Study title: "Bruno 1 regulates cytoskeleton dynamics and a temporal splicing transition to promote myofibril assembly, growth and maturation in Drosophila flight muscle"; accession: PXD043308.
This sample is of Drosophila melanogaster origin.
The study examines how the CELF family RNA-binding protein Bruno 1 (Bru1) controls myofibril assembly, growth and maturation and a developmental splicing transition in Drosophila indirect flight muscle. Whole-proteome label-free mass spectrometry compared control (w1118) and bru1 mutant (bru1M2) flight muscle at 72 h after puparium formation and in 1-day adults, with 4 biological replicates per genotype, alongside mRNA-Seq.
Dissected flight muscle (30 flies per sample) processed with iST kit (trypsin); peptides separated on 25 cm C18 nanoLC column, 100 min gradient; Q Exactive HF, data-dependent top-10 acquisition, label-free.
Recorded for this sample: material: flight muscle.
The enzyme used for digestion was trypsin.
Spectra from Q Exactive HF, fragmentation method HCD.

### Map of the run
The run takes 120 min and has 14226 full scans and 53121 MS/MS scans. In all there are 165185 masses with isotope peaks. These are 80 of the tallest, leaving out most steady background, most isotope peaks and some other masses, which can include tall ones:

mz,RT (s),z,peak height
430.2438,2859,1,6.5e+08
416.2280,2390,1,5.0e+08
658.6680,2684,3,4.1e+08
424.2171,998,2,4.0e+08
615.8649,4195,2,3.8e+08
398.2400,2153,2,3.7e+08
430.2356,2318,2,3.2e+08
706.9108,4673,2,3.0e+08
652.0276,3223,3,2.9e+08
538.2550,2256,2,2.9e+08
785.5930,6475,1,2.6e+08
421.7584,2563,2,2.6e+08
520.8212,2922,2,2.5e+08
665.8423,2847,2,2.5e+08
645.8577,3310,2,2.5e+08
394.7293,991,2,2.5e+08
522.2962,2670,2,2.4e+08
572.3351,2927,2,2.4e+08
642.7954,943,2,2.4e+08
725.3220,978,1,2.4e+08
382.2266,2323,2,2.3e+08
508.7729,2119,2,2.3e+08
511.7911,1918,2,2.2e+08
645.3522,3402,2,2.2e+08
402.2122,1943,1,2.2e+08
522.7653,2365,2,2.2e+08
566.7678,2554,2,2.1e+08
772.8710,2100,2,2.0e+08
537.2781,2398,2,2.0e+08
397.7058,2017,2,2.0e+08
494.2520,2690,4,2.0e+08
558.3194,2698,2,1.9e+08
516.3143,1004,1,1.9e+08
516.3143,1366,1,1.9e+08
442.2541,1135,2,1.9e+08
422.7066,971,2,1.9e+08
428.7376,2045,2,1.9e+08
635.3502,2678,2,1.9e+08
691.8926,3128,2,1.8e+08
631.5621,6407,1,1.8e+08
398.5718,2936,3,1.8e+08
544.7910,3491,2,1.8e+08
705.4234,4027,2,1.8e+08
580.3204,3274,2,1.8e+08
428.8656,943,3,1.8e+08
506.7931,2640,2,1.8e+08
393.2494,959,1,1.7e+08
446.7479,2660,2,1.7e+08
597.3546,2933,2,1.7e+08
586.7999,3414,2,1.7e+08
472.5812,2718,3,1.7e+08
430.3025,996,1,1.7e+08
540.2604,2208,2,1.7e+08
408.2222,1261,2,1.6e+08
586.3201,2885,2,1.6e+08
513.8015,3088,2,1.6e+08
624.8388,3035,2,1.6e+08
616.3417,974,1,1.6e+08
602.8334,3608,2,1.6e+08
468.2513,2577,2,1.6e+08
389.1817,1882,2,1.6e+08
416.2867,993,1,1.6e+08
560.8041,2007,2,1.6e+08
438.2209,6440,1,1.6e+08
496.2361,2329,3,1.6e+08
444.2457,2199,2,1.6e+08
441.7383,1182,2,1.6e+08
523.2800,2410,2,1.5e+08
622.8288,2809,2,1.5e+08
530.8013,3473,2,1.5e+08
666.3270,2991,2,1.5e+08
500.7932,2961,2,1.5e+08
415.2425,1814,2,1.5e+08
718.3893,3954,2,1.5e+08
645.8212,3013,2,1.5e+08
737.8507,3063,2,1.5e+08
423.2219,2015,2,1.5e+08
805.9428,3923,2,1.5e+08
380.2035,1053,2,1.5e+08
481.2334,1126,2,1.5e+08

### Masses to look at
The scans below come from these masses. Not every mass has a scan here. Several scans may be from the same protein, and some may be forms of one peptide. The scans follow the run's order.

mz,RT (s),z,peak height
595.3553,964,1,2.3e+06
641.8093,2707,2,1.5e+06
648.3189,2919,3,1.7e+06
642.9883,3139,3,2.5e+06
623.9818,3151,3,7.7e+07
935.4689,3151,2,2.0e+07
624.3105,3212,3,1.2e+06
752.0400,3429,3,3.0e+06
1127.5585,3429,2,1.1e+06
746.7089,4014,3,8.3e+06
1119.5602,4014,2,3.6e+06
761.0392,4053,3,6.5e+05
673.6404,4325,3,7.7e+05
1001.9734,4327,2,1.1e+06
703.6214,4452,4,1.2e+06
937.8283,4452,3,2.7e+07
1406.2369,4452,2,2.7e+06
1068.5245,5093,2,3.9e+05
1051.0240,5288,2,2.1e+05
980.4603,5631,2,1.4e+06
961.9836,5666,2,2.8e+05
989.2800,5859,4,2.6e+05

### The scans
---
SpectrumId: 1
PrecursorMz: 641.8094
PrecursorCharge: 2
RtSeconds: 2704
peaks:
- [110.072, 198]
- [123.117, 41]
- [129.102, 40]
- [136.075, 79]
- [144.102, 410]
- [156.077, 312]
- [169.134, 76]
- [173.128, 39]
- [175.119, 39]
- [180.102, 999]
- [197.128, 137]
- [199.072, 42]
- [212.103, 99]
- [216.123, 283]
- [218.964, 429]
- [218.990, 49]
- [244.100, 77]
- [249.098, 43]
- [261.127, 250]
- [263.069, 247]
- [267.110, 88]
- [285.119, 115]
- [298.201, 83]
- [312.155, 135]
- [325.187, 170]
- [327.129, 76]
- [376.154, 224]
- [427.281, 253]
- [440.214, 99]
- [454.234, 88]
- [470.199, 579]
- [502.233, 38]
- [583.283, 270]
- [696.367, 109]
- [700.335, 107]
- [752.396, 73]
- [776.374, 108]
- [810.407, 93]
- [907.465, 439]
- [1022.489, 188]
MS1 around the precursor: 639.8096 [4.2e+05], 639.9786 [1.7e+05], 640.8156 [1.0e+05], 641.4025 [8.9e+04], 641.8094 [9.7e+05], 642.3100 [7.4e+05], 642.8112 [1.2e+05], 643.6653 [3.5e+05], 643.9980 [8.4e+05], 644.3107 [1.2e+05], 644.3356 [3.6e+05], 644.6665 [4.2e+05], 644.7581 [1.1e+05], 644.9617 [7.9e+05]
Explained peaks: y1+ (156.077), y2+ (285.119), y4+ (470.199), y5+ (583.283), y6+ (696.367), y7+ (810.407), y8+ (907.465), y8++ (454.234), y9+ (1022.489), b2+ (261.127), b3+ (376.154), b6+ (700.335), y2-H2O+ (267.110), b2-CH4SO+ (197.128), b3-CH4SO+ (312.155), internal PN (212.103), internal M[+15.9949]D (263.069), internal PNI (325.187), internal DPN (327.129), internal DPNI (440.214), imm. H (110.072)
Candidate peptides:
1. IM[+15.9949]DPNIIGQEH - 99%
Source protein: ATP synthase subunit beta, mitochondrial (ATPsynbeta, Q05825)

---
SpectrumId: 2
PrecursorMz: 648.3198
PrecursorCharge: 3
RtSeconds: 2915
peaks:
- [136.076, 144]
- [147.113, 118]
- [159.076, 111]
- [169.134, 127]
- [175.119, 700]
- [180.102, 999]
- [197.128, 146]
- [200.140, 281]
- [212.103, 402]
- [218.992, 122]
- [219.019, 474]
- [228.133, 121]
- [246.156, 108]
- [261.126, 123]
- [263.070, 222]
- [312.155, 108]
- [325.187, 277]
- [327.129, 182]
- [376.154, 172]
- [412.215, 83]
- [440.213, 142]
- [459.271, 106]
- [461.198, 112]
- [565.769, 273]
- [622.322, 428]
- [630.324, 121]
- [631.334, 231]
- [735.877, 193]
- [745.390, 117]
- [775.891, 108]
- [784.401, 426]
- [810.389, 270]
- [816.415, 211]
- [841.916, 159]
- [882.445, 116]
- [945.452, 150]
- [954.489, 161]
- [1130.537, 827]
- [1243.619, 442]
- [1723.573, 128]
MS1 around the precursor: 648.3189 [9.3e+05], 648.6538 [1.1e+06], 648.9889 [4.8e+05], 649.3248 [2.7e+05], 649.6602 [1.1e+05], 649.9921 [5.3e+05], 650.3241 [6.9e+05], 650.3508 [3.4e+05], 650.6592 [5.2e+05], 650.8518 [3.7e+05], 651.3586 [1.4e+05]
Against scan 1, the neutral mass is about 660.33 Da heavier. Shared peaks include that scan's b2+ and b3+. Moved by the same mass, divided by the ion's charge: that scan's y1+ to 816.415 (y6+ here), y2+ to 945.452 (y7+ here), y4+ to 1130.537 (y9+ here), y5+ to 1243.619 (y10+ here), y8++ to 784.401 (y13++ here).
Explained peaks: y1+ (175.119), y2+ (246.156), y4+ (459.271), y6+ (816.415), y7+ (945.452), y9+ (1130.537), y9++ (565.769), y10+ (1243.619), y12++ (735.877), y13++ (784.401), y14++ (841.916), b2+ (261.126), b3+ (376.154), y13-NH3++ (775.891), b2-CH4SO+ (197.128), b3-CH4SO+ (312.155), internal NI-CO (200.140), internal PN (212.103), internal NI (228.133), internal M[+15.9949]D (263.070), internal PNI (325.187), internal DPN (327.129), internal DPNI (440.213), imm. Y (136.076)
Candidate peptides:
1. IM[+15.9949]DPNIIGQEH[+57.0215]YNVAR - 75%
Source protein: ATP synthase subunit beta, mitochondrial (ATPsynbeta, Q05825), if the peptide is right

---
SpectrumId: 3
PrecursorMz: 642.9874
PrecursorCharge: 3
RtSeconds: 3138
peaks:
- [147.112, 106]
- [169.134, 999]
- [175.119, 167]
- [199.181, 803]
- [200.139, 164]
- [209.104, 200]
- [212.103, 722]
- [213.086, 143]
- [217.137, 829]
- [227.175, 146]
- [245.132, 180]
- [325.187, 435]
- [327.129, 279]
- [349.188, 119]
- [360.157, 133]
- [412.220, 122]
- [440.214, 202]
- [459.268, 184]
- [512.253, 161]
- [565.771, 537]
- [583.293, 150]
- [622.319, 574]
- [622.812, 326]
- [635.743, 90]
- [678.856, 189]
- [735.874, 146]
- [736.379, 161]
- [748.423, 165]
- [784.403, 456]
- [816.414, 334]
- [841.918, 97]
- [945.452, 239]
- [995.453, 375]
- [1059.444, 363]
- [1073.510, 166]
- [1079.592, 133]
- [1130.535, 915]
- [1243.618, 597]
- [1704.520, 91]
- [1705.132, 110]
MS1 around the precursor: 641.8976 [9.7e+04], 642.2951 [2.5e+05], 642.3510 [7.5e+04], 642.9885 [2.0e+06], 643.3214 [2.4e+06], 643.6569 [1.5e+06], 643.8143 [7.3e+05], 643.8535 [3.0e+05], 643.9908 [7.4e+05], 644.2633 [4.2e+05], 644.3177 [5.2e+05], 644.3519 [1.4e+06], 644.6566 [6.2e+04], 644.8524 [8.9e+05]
Explained peaks: y1+ (175.119), y4+ (459.268), y6+ (816.414), y7+ (945.452), y8+ (1073.510), y9+ (1130.535), y9++ (565.771), y10+ (1243.618), y11++ (678.856), y12++ (735.874), y13++ (784.403), y14++ (841.918), b2+ (245.132), b3+ (360.157), a2+ (217.137), internal II-CO (199.181), internal PN (212.103), internal DP (213.086), internal II (227.175), internal PNI (325.187), internal DPN (327.129), internal DPNI (440.214), y12++ M+1 (736.379)
Candidate peptides:
1. IMDPNIIGQEH[+57.0215]YNVAR - 75%
Source protein: ATP synthase subunit beta, mitochondrial (ATPsynbeta, Q05825), if the peptide is right

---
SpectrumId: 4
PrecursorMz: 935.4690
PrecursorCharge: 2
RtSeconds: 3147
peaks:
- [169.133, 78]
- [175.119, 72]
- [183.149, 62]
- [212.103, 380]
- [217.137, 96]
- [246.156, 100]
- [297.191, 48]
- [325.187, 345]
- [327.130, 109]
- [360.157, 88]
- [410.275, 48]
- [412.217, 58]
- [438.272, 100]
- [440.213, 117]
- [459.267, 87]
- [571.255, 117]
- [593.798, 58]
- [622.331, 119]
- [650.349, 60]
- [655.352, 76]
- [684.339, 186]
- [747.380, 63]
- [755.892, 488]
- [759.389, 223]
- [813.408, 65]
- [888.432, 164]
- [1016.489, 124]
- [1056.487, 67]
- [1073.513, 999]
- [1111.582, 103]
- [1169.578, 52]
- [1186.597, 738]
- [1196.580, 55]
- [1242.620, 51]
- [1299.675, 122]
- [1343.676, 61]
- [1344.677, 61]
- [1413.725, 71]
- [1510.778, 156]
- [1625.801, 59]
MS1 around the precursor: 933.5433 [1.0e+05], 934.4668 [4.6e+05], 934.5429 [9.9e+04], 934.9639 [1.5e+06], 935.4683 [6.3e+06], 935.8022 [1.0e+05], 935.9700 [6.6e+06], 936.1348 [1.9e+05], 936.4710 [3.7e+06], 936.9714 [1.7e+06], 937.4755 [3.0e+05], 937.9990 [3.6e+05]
Explained peaks: y1+ (175.119), y2+ (246.156), y4+ (459.267), y5+ (622.331), y6+ (759.389), y7+ (888.432), y8+ (1016.489), y9+ (1073.513), y10+ (1186.597), y10++ (593.798), y11+ (1299.675), y11++ (650.349), y12+ (1413.725), y13+ (1510.778), y13++ (755.892), y14+ (1625.801), y14++ (813.408), b3+ (360.157), b5+ (571.255), b6+ (684.339), y9-NH3+ (1056.487), y10-NH3+ (1169.578), y13-NH3++ (747.380), a2+ (217.137), internal PN (212.103), internal PNI (325.187), internal DPN (327.130), internal PNII (438.272), internal DPNI (440.213)
Candidate peptides:
1. IMDPNIIGQEHYNVAR - 99%
Source protein: ATP synthase subunit beta, mitochondrial (ATPsynbeta, Q05825)

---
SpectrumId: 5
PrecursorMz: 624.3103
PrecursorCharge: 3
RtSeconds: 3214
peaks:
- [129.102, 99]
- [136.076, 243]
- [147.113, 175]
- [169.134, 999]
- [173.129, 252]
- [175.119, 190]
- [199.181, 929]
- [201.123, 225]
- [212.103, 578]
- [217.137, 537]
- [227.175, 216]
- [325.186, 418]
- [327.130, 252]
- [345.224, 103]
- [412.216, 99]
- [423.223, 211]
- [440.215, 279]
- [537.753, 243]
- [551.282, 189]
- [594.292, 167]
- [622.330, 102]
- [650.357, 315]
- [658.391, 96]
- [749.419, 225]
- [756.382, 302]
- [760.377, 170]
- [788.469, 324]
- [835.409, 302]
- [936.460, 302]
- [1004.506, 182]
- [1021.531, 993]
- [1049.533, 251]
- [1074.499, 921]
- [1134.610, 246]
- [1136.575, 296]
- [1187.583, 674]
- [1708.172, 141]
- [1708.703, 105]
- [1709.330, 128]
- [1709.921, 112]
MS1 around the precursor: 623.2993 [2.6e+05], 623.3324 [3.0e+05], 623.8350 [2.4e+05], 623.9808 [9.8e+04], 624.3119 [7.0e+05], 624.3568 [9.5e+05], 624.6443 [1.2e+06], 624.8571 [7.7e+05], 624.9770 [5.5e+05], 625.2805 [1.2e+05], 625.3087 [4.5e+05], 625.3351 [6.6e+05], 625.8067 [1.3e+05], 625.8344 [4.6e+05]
Relative to scan 4, this peptide measures about 0.99 Da heavier. Recurring here: scan 4's y1+. Shifted by that mass, divided by the ion's charge: scan 4's y6+ to 760.377, y9+ to 1074.499, y10+ to 1187.583, y10++ to 594.292, y13++ to 756.382.
Explained peaks: y1+ (175.119), y3+ (345.224), y6+ (760.377), y9+ (1074.499), y9++ (537.753), y10+ (1187.583), y10++ (594.292), y13++ (756.382), a2+ (217.137), internal PNI (325.186), internal DPN (327.130), internal DPNI (440.215), imm. Y (136.076)
Candidate peptides:
1. IMDPNIIGQEHYN[+0.9840]VAR - 50%
2. IMDPNIIGQ[+0.9840]EHYNVAR - 10%
Source protein: ATP synthase subunit beta, mitochondrial (ATPsynbeta, Q05825), if the peptide is right

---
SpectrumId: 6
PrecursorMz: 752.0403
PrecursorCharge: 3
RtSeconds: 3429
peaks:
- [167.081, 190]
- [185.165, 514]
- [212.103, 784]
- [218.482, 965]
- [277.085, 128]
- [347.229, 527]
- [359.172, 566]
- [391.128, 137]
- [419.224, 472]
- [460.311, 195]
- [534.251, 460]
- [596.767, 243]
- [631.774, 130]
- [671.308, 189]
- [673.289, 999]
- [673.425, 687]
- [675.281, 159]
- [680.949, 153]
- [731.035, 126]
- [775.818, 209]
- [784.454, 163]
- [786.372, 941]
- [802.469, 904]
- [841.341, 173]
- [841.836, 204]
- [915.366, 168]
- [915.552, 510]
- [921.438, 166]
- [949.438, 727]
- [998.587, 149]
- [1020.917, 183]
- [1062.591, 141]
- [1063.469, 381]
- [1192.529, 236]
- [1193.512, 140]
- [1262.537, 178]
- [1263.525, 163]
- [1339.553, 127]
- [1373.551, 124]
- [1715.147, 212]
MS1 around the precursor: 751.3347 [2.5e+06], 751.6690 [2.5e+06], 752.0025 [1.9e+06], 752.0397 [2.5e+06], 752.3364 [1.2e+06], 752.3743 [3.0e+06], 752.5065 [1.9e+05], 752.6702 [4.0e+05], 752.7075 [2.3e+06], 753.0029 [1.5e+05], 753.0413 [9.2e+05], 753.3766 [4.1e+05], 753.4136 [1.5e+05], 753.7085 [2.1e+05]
Explained peaks: y3+ (347.229), y4+ (460.311), y7+ (673.425), y8+ (802.469), y9+ (915.552), y10+ (1062.591), b6+ (673.289), b7+ (786.372), b8+ (949.438), b9+ (1063.469), b10+ (1192.529), b10++ (596.767), b11+ (1339.553), y8-H2O+ (784.454), y10-CH4SO+ (998.587), a8+ (921.438), internal EM[+15.9949] (277.085), internal NEM[+15.9949] (391.128)
Candidate peptides:
1. TREGNDLYNEM[+15.9949]IEGGVISLK - 99%
Source protein: ATP synthase subunit beta, mitochondrial (ATPsynbeta, Q05825)

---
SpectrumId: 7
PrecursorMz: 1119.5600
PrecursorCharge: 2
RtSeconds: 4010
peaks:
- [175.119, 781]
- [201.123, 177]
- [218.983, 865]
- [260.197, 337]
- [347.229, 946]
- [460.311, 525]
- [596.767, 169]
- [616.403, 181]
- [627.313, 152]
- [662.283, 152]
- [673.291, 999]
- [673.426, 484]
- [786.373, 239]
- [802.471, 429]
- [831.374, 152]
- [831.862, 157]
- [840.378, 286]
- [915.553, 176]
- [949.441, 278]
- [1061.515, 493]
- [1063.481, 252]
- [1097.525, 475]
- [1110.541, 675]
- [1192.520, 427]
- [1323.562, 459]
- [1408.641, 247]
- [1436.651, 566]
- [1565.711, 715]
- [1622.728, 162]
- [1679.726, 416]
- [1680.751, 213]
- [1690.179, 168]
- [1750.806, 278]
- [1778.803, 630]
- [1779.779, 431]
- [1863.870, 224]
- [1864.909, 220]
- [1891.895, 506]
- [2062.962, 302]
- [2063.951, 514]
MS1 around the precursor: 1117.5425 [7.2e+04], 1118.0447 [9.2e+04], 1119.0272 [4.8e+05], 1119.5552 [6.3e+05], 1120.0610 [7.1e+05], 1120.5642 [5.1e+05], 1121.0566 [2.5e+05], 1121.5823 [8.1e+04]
Compared with scan 6, this peptide measures about 15.99 Da lighter. Shared peaks include that scan's b9+, b10+, b10++, y3+, y4+, y7+, y8+ and y9+. Moved by the same mass: scan 6's b11+ to 1323.562.
Explained peaks: y2+ (260.197), y3+ (347.229), y4+ (460.311), y6+ (616.403), y7+ (673.426), y8+ (802.471), y9+ (915.553), b6+ (673.291), b7+ (786.373), b8+ (949.441), b9+ (1063.481), b10+ (1192.520), b10++ (596.767), b11+ (1323.562), b11++ (662.283), b12+ (1436.651), b13+ (1565.711), b14+ (1622.728), b15+ (1679.726), b15++ (840.378), b16+ (1778.803), b17+ (1891.895), b15-H2O++ (831.374), b15-NH3++ (831.862), a16+ (1750.806), precursor-H2O++ (1110.541), internal IS (201.123)
Candidate peptides:
1. TREGNDLYNEMIEGGVISLK - 99%
Source protein: ATP synthase subunit beta, mitochondrial (ATPsynbeta, Q05825)

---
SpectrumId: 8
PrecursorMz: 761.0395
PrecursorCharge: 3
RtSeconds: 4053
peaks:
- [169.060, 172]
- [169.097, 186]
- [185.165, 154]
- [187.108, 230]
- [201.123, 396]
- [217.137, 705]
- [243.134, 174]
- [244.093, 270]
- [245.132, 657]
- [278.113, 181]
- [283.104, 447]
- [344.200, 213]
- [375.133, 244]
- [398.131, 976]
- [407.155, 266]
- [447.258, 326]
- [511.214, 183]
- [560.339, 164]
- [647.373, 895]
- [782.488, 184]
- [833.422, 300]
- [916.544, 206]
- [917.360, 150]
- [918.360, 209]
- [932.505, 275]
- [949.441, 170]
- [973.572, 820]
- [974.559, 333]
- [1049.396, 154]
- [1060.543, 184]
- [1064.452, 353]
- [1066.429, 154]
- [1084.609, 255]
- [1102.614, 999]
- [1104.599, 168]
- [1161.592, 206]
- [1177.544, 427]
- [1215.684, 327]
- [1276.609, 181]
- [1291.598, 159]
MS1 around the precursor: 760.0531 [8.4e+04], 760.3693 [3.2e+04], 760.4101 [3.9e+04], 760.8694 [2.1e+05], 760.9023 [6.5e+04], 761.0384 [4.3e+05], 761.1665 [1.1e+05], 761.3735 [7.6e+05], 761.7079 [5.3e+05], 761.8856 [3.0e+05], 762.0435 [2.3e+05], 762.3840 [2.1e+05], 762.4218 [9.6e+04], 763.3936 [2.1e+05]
Explained peaks: y3+ (447.258), y4+ (560.339), y5+ (647.373), y8+ (916.544), y9+ (973.572), y10+ (1102.614), y11+ (1215.684), b9+ (1066.429), y10-H2O+ (1084.609), b2-H2O+ (169.060), b3-H2O+ (283.104), b4-H2O+ (398.131), b5-H2O+ (511.214), b8-H2O+ (917.360), b8-NH3+ (918.360), b9-NH3+ (1049.396), internal IS (201.123), internal MI-CO (217.137), internal IE (243.134), internal NE (244.093), internal MI (245.132), internal YN (278.113), internal NEM (375.133), internal YNE (407.155)
Candidate peptides:
1. EGNDLYNEMIEGGVISLK[+57.0215]DK - 25%
2. EGNDLYNEMIEGGVISLKDK[+57.0215] - 10%
Source protein: ATP synthase subunit beta, mitochondrial (ATPsynbeta, Q05825), if the peptide is right

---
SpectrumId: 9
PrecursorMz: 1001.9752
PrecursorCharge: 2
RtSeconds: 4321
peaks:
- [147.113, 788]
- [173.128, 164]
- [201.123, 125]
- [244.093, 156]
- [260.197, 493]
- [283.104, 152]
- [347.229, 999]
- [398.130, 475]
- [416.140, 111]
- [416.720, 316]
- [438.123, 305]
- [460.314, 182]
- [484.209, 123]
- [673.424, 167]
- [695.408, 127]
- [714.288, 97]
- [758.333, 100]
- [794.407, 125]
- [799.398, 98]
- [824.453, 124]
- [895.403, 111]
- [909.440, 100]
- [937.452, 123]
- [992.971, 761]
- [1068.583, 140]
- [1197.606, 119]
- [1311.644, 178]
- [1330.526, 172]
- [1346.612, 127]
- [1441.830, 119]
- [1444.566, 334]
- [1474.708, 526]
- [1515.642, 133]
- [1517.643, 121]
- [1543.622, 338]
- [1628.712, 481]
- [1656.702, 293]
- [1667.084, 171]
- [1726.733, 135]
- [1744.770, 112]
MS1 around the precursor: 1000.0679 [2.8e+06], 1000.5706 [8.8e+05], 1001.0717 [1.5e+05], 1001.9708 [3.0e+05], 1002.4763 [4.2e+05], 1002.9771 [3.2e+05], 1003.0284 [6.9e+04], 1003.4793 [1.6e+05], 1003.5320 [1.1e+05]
Against scan 7, this peptide measures about 235.17 Da lighter. Recurring here: that scan's y2+, y3+, y4+ and y7+. Shifted by that mass: scan 7's b13+ to 1330.526 (b11+ here), b15+ to 1444.566 (b13+ here), b16+ to 1543.622 (b14+ here), b17+ to 1656.702 (b15+ here).
Explained peaks: y1+ (147.113), y2+ (260.197), y3+ (347.229), y4+ (460.314), y7+ (673.424), y8+ (824.453), y10+ (1068.583), y11+ (1197.606), y12+ (1311.644), y13+ (1474.708), y14++ (794.407), y17++ (937.452), b4+ (416.140), b11+ (1330.526), b13+ (1444.566), b14+ (1543.622), b15+ (1656.702), b3-H2O+ (283.104), b4-H2O+ (398.130), b16-NH3+ (1726.733), a14+ (1515.642), a15+ (1628.712), precursor-H2O++ (992.971), internal IS-CO (173.128), internal IS (201.123), internal NE (244.093)
Candidate peptides:
1. EGNDLYNEMIEGGVISLK with a sodium ion in place of a proton (+21.982 Da); the site is not settled - 90%
Source protein: ATP synthase subunit beta, mitochondrial (ATPsynbeta, Q05825)

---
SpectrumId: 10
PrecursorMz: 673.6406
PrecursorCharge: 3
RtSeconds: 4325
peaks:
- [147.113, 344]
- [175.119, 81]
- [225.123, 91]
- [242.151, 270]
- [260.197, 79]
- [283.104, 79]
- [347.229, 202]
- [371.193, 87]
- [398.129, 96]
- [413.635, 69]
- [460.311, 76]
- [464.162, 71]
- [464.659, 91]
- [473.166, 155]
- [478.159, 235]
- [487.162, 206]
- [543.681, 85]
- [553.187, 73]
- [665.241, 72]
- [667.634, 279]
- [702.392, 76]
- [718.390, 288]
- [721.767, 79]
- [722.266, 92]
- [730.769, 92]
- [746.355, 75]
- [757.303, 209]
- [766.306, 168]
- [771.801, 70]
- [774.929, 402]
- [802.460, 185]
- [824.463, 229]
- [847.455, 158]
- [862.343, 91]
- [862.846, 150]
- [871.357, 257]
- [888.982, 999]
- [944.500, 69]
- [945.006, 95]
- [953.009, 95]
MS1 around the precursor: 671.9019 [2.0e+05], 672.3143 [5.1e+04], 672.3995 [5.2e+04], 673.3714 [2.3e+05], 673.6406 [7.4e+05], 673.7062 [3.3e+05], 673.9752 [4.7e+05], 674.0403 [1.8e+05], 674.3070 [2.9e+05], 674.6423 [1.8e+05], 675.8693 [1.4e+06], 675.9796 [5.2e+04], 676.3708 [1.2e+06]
Explained peaks: y1+ (147.113), y2+ (260.197), y3+ (347.229), y4+ (460.311), y8+ (802.460), b3-H2O+ (283.104), b4-H2O+ (398.129), precursor-H2O+++ (667.634)
Candidate peptides:
1. EGNDLYNEMIEGGVISLK, carrying a calcium ion in place of two protons (+37.947 Da) at an undetermined site - 40%
Source protein: ATP synthase subunit beta, mitochondrial (ATPsynbeta, Q05825), if the peptide is right

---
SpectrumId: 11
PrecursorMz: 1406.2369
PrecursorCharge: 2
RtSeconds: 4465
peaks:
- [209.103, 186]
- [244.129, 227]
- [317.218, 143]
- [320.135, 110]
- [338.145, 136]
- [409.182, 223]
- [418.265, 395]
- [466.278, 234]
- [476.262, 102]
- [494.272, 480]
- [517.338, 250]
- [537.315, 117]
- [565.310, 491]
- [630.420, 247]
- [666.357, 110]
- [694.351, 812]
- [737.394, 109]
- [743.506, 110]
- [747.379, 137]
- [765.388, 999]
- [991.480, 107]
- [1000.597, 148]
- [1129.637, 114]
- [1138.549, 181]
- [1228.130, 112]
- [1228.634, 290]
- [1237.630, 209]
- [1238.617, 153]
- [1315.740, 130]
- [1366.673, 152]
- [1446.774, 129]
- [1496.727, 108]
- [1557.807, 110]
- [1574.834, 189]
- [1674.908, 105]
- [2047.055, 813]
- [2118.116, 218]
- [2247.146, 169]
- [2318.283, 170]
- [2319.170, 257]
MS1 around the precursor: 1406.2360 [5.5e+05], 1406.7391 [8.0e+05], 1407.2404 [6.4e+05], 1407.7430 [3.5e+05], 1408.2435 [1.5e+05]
Explained peaks: y3+ (317.218), y4+ (418.265), y5+ (517.338), y6+ (630.420), y7+ (743.506), y9+ (1000.597), y10+ (1129.637), y12+ (1315.740), y13+ (1446.774), y14+ (1574.834), y18+ (2047.055), y19+ (2118.116), y20+ (2247.146), y22++ (1228.130), b3+ (244.129), b5+ (494.272), b6+ (565.310), b7+ (694.351), b8+ (765.388), b10+ (991.480), b11+ (1138.549), b12+ (1237.630), b14+ (1496.727), y14-NH3+ (1557.807), b5-H2O+ (476.262), b8-H2O+ (747.379), a5+ (466.278), a6+ (537.315), a7+ (666.357), a8+ (737.394), internal HA (209.103), internal HAE-H2O (320.135), internal HAE (338.145), internal HAEA (409.182), y22++ M+1 (1228.634)
Candidate peptides:
1. TAAIHAEAPEFVQMSVEQEILVTGIK - 99%
Source protein: ATP synthase subunit beta, mitochondrial (ATPsynbeta, Q05825)

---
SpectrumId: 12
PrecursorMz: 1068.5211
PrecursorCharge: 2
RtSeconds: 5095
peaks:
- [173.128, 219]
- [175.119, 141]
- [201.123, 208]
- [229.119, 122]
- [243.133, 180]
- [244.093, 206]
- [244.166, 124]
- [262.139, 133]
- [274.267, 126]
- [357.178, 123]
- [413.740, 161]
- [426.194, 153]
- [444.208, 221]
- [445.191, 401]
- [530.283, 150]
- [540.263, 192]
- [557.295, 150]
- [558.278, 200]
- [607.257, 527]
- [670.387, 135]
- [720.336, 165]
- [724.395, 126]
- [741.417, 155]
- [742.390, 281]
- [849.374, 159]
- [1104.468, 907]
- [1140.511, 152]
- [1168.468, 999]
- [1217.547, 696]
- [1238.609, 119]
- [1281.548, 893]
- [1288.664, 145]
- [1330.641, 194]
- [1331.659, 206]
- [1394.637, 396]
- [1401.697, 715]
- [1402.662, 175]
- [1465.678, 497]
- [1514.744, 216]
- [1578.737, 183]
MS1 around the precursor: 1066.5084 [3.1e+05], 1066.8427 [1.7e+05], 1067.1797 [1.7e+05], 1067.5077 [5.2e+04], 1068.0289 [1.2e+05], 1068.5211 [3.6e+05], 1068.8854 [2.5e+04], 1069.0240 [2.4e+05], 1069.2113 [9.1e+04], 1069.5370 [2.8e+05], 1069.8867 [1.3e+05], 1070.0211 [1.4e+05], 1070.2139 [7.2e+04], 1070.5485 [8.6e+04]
Explained peaks: y2+ (262.139), y5+ (607.257), y6+ (720.336), y7+ (849.374), y10+ (1168.468), y11+ (1281.548), y12+ (1394.637), y13+ (1465.678), y14+ (1578.737), b2+ (201.123), b4+ (444.208), b5+ (557.295), b6+ (670.387), b7+ (741.417), y10-CH4SO+ (1104.468), y11-CH4SO+ (1217.547), y12-CH4SO+ (1330.641), b4-H2O+ (426.194), b5-NH3+ (540.263), b7-NH3+ (724.395), a2+ (173.128), internal DI (229.119), internal EL (243.133), internal QD (244.093), internal LQD (357.178), internal DELS (445.191)
Candidate peptides:
1. SLQDIIAILGM[+15.9949]DELSEEDK isolated at M+1 - 45%
2. SLQ[+0.9840]DIIAILGM[+15.9949]DELSEEDK - 40%
Source protein: ATP synthase subunit beta, mitochondrial (ATPsynbeta, Q05825)

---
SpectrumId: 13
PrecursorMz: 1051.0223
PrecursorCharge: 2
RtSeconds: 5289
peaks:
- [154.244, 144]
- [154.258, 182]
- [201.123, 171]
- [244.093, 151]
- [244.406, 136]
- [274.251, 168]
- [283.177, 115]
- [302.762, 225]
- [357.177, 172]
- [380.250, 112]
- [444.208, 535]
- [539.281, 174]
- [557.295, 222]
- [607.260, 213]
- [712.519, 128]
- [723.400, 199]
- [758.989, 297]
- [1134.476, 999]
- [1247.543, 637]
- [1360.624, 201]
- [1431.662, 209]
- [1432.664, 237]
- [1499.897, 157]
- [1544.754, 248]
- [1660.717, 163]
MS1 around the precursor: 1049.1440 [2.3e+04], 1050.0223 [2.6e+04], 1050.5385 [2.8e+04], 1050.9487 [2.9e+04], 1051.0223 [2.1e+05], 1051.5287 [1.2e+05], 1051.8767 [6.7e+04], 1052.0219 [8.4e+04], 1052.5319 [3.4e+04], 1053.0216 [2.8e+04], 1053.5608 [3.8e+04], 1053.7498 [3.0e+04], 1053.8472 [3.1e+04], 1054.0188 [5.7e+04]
Explained peaks: y5+ (607.260), y10+ (1134.476), y11+ (1247.543), y12+ (1360.624), y13+ (1431.662), y14+ (1544.754), b2+ (201.123), b4+ (444.208), b5+ (557.295), b5-H2O+ (539.281), b7-H2O+ (723.400), internal QD (244.093), internal LQD (357.177), y13+ M+1 (1432.664)
Candidate peptides:
1. SLQDIIAILGMD[-18.0106]ELSEEDK - 30%
2. SLQDIIAILGMDE[-18.0106]LSEEDK - 5%
Source protein: ATP synthase subunit beta, mitochondrial (ATPsynbeta, Q05825), if the peptide is right

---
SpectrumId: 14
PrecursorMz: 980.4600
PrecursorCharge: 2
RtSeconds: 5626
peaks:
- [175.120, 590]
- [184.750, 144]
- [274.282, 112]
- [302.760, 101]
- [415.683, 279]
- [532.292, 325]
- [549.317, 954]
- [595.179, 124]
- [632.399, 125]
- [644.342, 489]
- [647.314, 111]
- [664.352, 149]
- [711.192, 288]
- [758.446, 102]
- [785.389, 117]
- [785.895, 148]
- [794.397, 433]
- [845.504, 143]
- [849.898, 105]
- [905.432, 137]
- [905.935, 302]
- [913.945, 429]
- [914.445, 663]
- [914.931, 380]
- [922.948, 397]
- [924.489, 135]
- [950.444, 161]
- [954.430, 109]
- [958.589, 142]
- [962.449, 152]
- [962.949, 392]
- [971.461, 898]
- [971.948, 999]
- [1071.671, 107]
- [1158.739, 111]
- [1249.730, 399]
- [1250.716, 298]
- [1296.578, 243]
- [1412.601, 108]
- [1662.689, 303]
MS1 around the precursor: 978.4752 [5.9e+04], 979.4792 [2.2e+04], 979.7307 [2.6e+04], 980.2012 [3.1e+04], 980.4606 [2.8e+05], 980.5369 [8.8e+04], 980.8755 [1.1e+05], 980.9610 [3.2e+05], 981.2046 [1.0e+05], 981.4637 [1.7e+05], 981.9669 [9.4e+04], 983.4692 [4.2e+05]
Explained peaks: no ion series assigned
Candidate peptides: no peptide assigned

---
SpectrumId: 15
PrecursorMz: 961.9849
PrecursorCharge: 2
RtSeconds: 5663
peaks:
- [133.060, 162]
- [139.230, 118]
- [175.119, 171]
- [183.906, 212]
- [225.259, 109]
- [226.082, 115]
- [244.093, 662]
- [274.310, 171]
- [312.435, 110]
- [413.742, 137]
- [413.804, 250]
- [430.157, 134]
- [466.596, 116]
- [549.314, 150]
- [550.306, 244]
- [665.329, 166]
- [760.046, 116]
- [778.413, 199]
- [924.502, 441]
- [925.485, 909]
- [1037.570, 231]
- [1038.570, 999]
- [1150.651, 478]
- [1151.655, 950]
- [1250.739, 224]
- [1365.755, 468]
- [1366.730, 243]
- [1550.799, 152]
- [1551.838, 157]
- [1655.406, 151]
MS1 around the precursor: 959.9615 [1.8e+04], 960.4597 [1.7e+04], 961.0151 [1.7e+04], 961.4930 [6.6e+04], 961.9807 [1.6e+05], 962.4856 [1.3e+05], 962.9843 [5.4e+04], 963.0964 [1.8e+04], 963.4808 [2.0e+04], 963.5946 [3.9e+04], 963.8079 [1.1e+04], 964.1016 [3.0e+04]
Explained peaks: y1+ (175.119), y4+ (550.306), y5+ (665.329), y6+ (778.413), y7+ (925.485), y8+ (1038.570), y9+ (1151.655), y10+ (1250.739), y11+ (1365.755), y13+ (1550.799), b2+ (244.093), b4+ (430.157), b2-H2O+ (226.082)
Candidate peptides:
1. DQEGQDVLLFIDN[+0.9840]IFR - 90%
Source protein: ATP synthase subunit beta, mitochondrial (ATPsynbeta, Q05825)

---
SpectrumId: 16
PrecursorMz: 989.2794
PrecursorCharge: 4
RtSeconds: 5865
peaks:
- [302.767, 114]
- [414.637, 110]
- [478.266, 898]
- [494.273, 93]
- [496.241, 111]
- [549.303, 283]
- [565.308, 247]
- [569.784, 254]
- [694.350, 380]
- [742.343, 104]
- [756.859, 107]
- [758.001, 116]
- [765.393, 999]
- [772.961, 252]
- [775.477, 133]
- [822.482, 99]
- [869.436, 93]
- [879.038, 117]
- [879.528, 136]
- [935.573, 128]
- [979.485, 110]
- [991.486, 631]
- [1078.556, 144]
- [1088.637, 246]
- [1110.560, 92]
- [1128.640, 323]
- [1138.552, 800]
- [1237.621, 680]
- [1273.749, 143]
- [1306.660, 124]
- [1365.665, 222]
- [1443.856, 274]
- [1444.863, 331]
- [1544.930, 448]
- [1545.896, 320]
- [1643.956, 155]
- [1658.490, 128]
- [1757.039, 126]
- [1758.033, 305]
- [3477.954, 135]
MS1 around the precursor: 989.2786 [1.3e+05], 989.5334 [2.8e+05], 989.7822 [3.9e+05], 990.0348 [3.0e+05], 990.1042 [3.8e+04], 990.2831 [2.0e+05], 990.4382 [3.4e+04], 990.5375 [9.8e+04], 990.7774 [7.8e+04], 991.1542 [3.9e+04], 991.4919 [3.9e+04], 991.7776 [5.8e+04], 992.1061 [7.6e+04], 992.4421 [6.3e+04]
Against scan 11, the neutral mass is about 1142.63 Da heavier. The peaks in common include that scan's b5+, b6+, b7+, b8+, b10+, b11+ and b12+.
Explained peaks: y4+ (478.266), y5+ (549.303), y7+ (775.477), y10+ (1088.637), y11+ (1273.749), y13+ (1443.856), y14+ (1544.930), y14++ (772.961), y15+ (1643.956), y15++ (822.482), y16+ (1757.039), y16++ (879.038), y17++ (935.573), y20++ (1128.640), b5+ (494.273), b6+ (565.308), b7+ (694.350), b8+ (765.393), b10+ (991.486), b10++ (496.241), b11+ (1138.552), b11++ (569.784), b12+ (1237.621), b13+ (1365.665), b14++ (756.859), a11+ (1110.560), y13+ M+1 (1444.863)
Candidate peptides:
1. TAAIHAEAPEFVQM[+15.9949]SVEQEILVTGIK[+57.0215]VVDLLAPYAK - 90%
Source protein: ATP synthase subunit beta, mitochondrial (ATPsynbeta, Q05825)

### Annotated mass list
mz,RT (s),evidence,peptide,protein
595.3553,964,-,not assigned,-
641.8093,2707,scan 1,IM[+15.9949]DPNIIGQEH,ATPsynbeta
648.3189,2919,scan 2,IM[+15.9949]DPNIIGQEH[+57.0215]YNVAR (uncertain),"ATPsynbeta, if the peptide is right"
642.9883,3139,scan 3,IMDPNIIGQEH[+57.0215]YNVAR (uncertain),"ATPsynbeta, if the peptide is right"
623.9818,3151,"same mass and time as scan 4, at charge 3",IMDPNIIGQEHYNVAR,ATPsynbeta
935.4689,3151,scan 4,IMDPNIIGQEHYNVAR,ATPsynbeta
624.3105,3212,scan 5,IMDPNIIGQEHYN[+0.9840]VAR (uncertain),"ATPsynbeta, if the peptide is right"
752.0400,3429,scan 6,TREGNDLYNEM[+15.9949]IEGGVISLK,ATPsynbeta
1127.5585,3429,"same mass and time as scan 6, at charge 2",TREGNDLYNEM[+15.9949]IEGGVISLK,ATPsynbeta
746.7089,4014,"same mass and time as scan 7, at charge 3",TREGNDLYNEMIEGGVISLK,ATPsynbeta
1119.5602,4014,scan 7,TREGNDLYNEMIEGGVISLK,ATPsynbeta
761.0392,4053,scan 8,EGNDLYNEMIEGGVISLK[+57.0215]DK (only a guess),"ATPsynbeta, if the peptide is right"
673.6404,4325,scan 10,EGNDLYNEMIEGGVISLK with a calcium ion in place of two protons (+37.947 Da); the site is not settled (only a guess),"ATPsynbeta, if the peptide is right"
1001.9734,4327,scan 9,"EGNDLYNEMIEGGVISLK, carrying a sodium ion in place of a proton (+21.982 Da) at an undetermined site",ATPsynbeta
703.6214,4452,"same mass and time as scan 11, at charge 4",TAAIHAEAPEFVQMSVEQEILVTGIK,ATPsynbeta
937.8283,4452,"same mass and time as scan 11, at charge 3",TAAIHAEAPEFVQMSVEQEILVTGIK,ATPsynbeta
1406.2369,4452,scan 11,TAAIHAEAPEFVQMSVEQEILVTGIK,ATPsynbeta
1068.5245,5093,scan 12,SLQDIIAILGM[+15.9949]DELSEEDK isolated at M+1 (uncertain),ATPsynbeta
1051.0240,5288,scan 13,SLQDIIAILGMD[-18.0106]ELSEEDK (only a guess),"ATPsynbeta, if the peptide is right"
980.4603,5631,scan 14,not assigned,-
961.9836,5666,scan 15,DQEGQDVLLFIDN[+0.9840]IFR,ATPsynbeta
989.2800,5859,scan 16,TAAIHAEAPEFVQM[+15.9949]SVEQEILVTGIK[+57.0215]VVDLLAPYAK,ATPsynbeta

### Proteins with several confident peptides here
- Scans 1, 4, 6, 7, 9, 11, 12, 15 and 16: 8 peptides of ATP synthase subunit beta, mitochondrial (ATPsynbeta, Q05825). These scans cover residues 140-175, 217-236, 272-287, 384-399 and 410-428 of its 505 residues. Scans 2, 3, 5, 8, 10 and 13 may belong here too.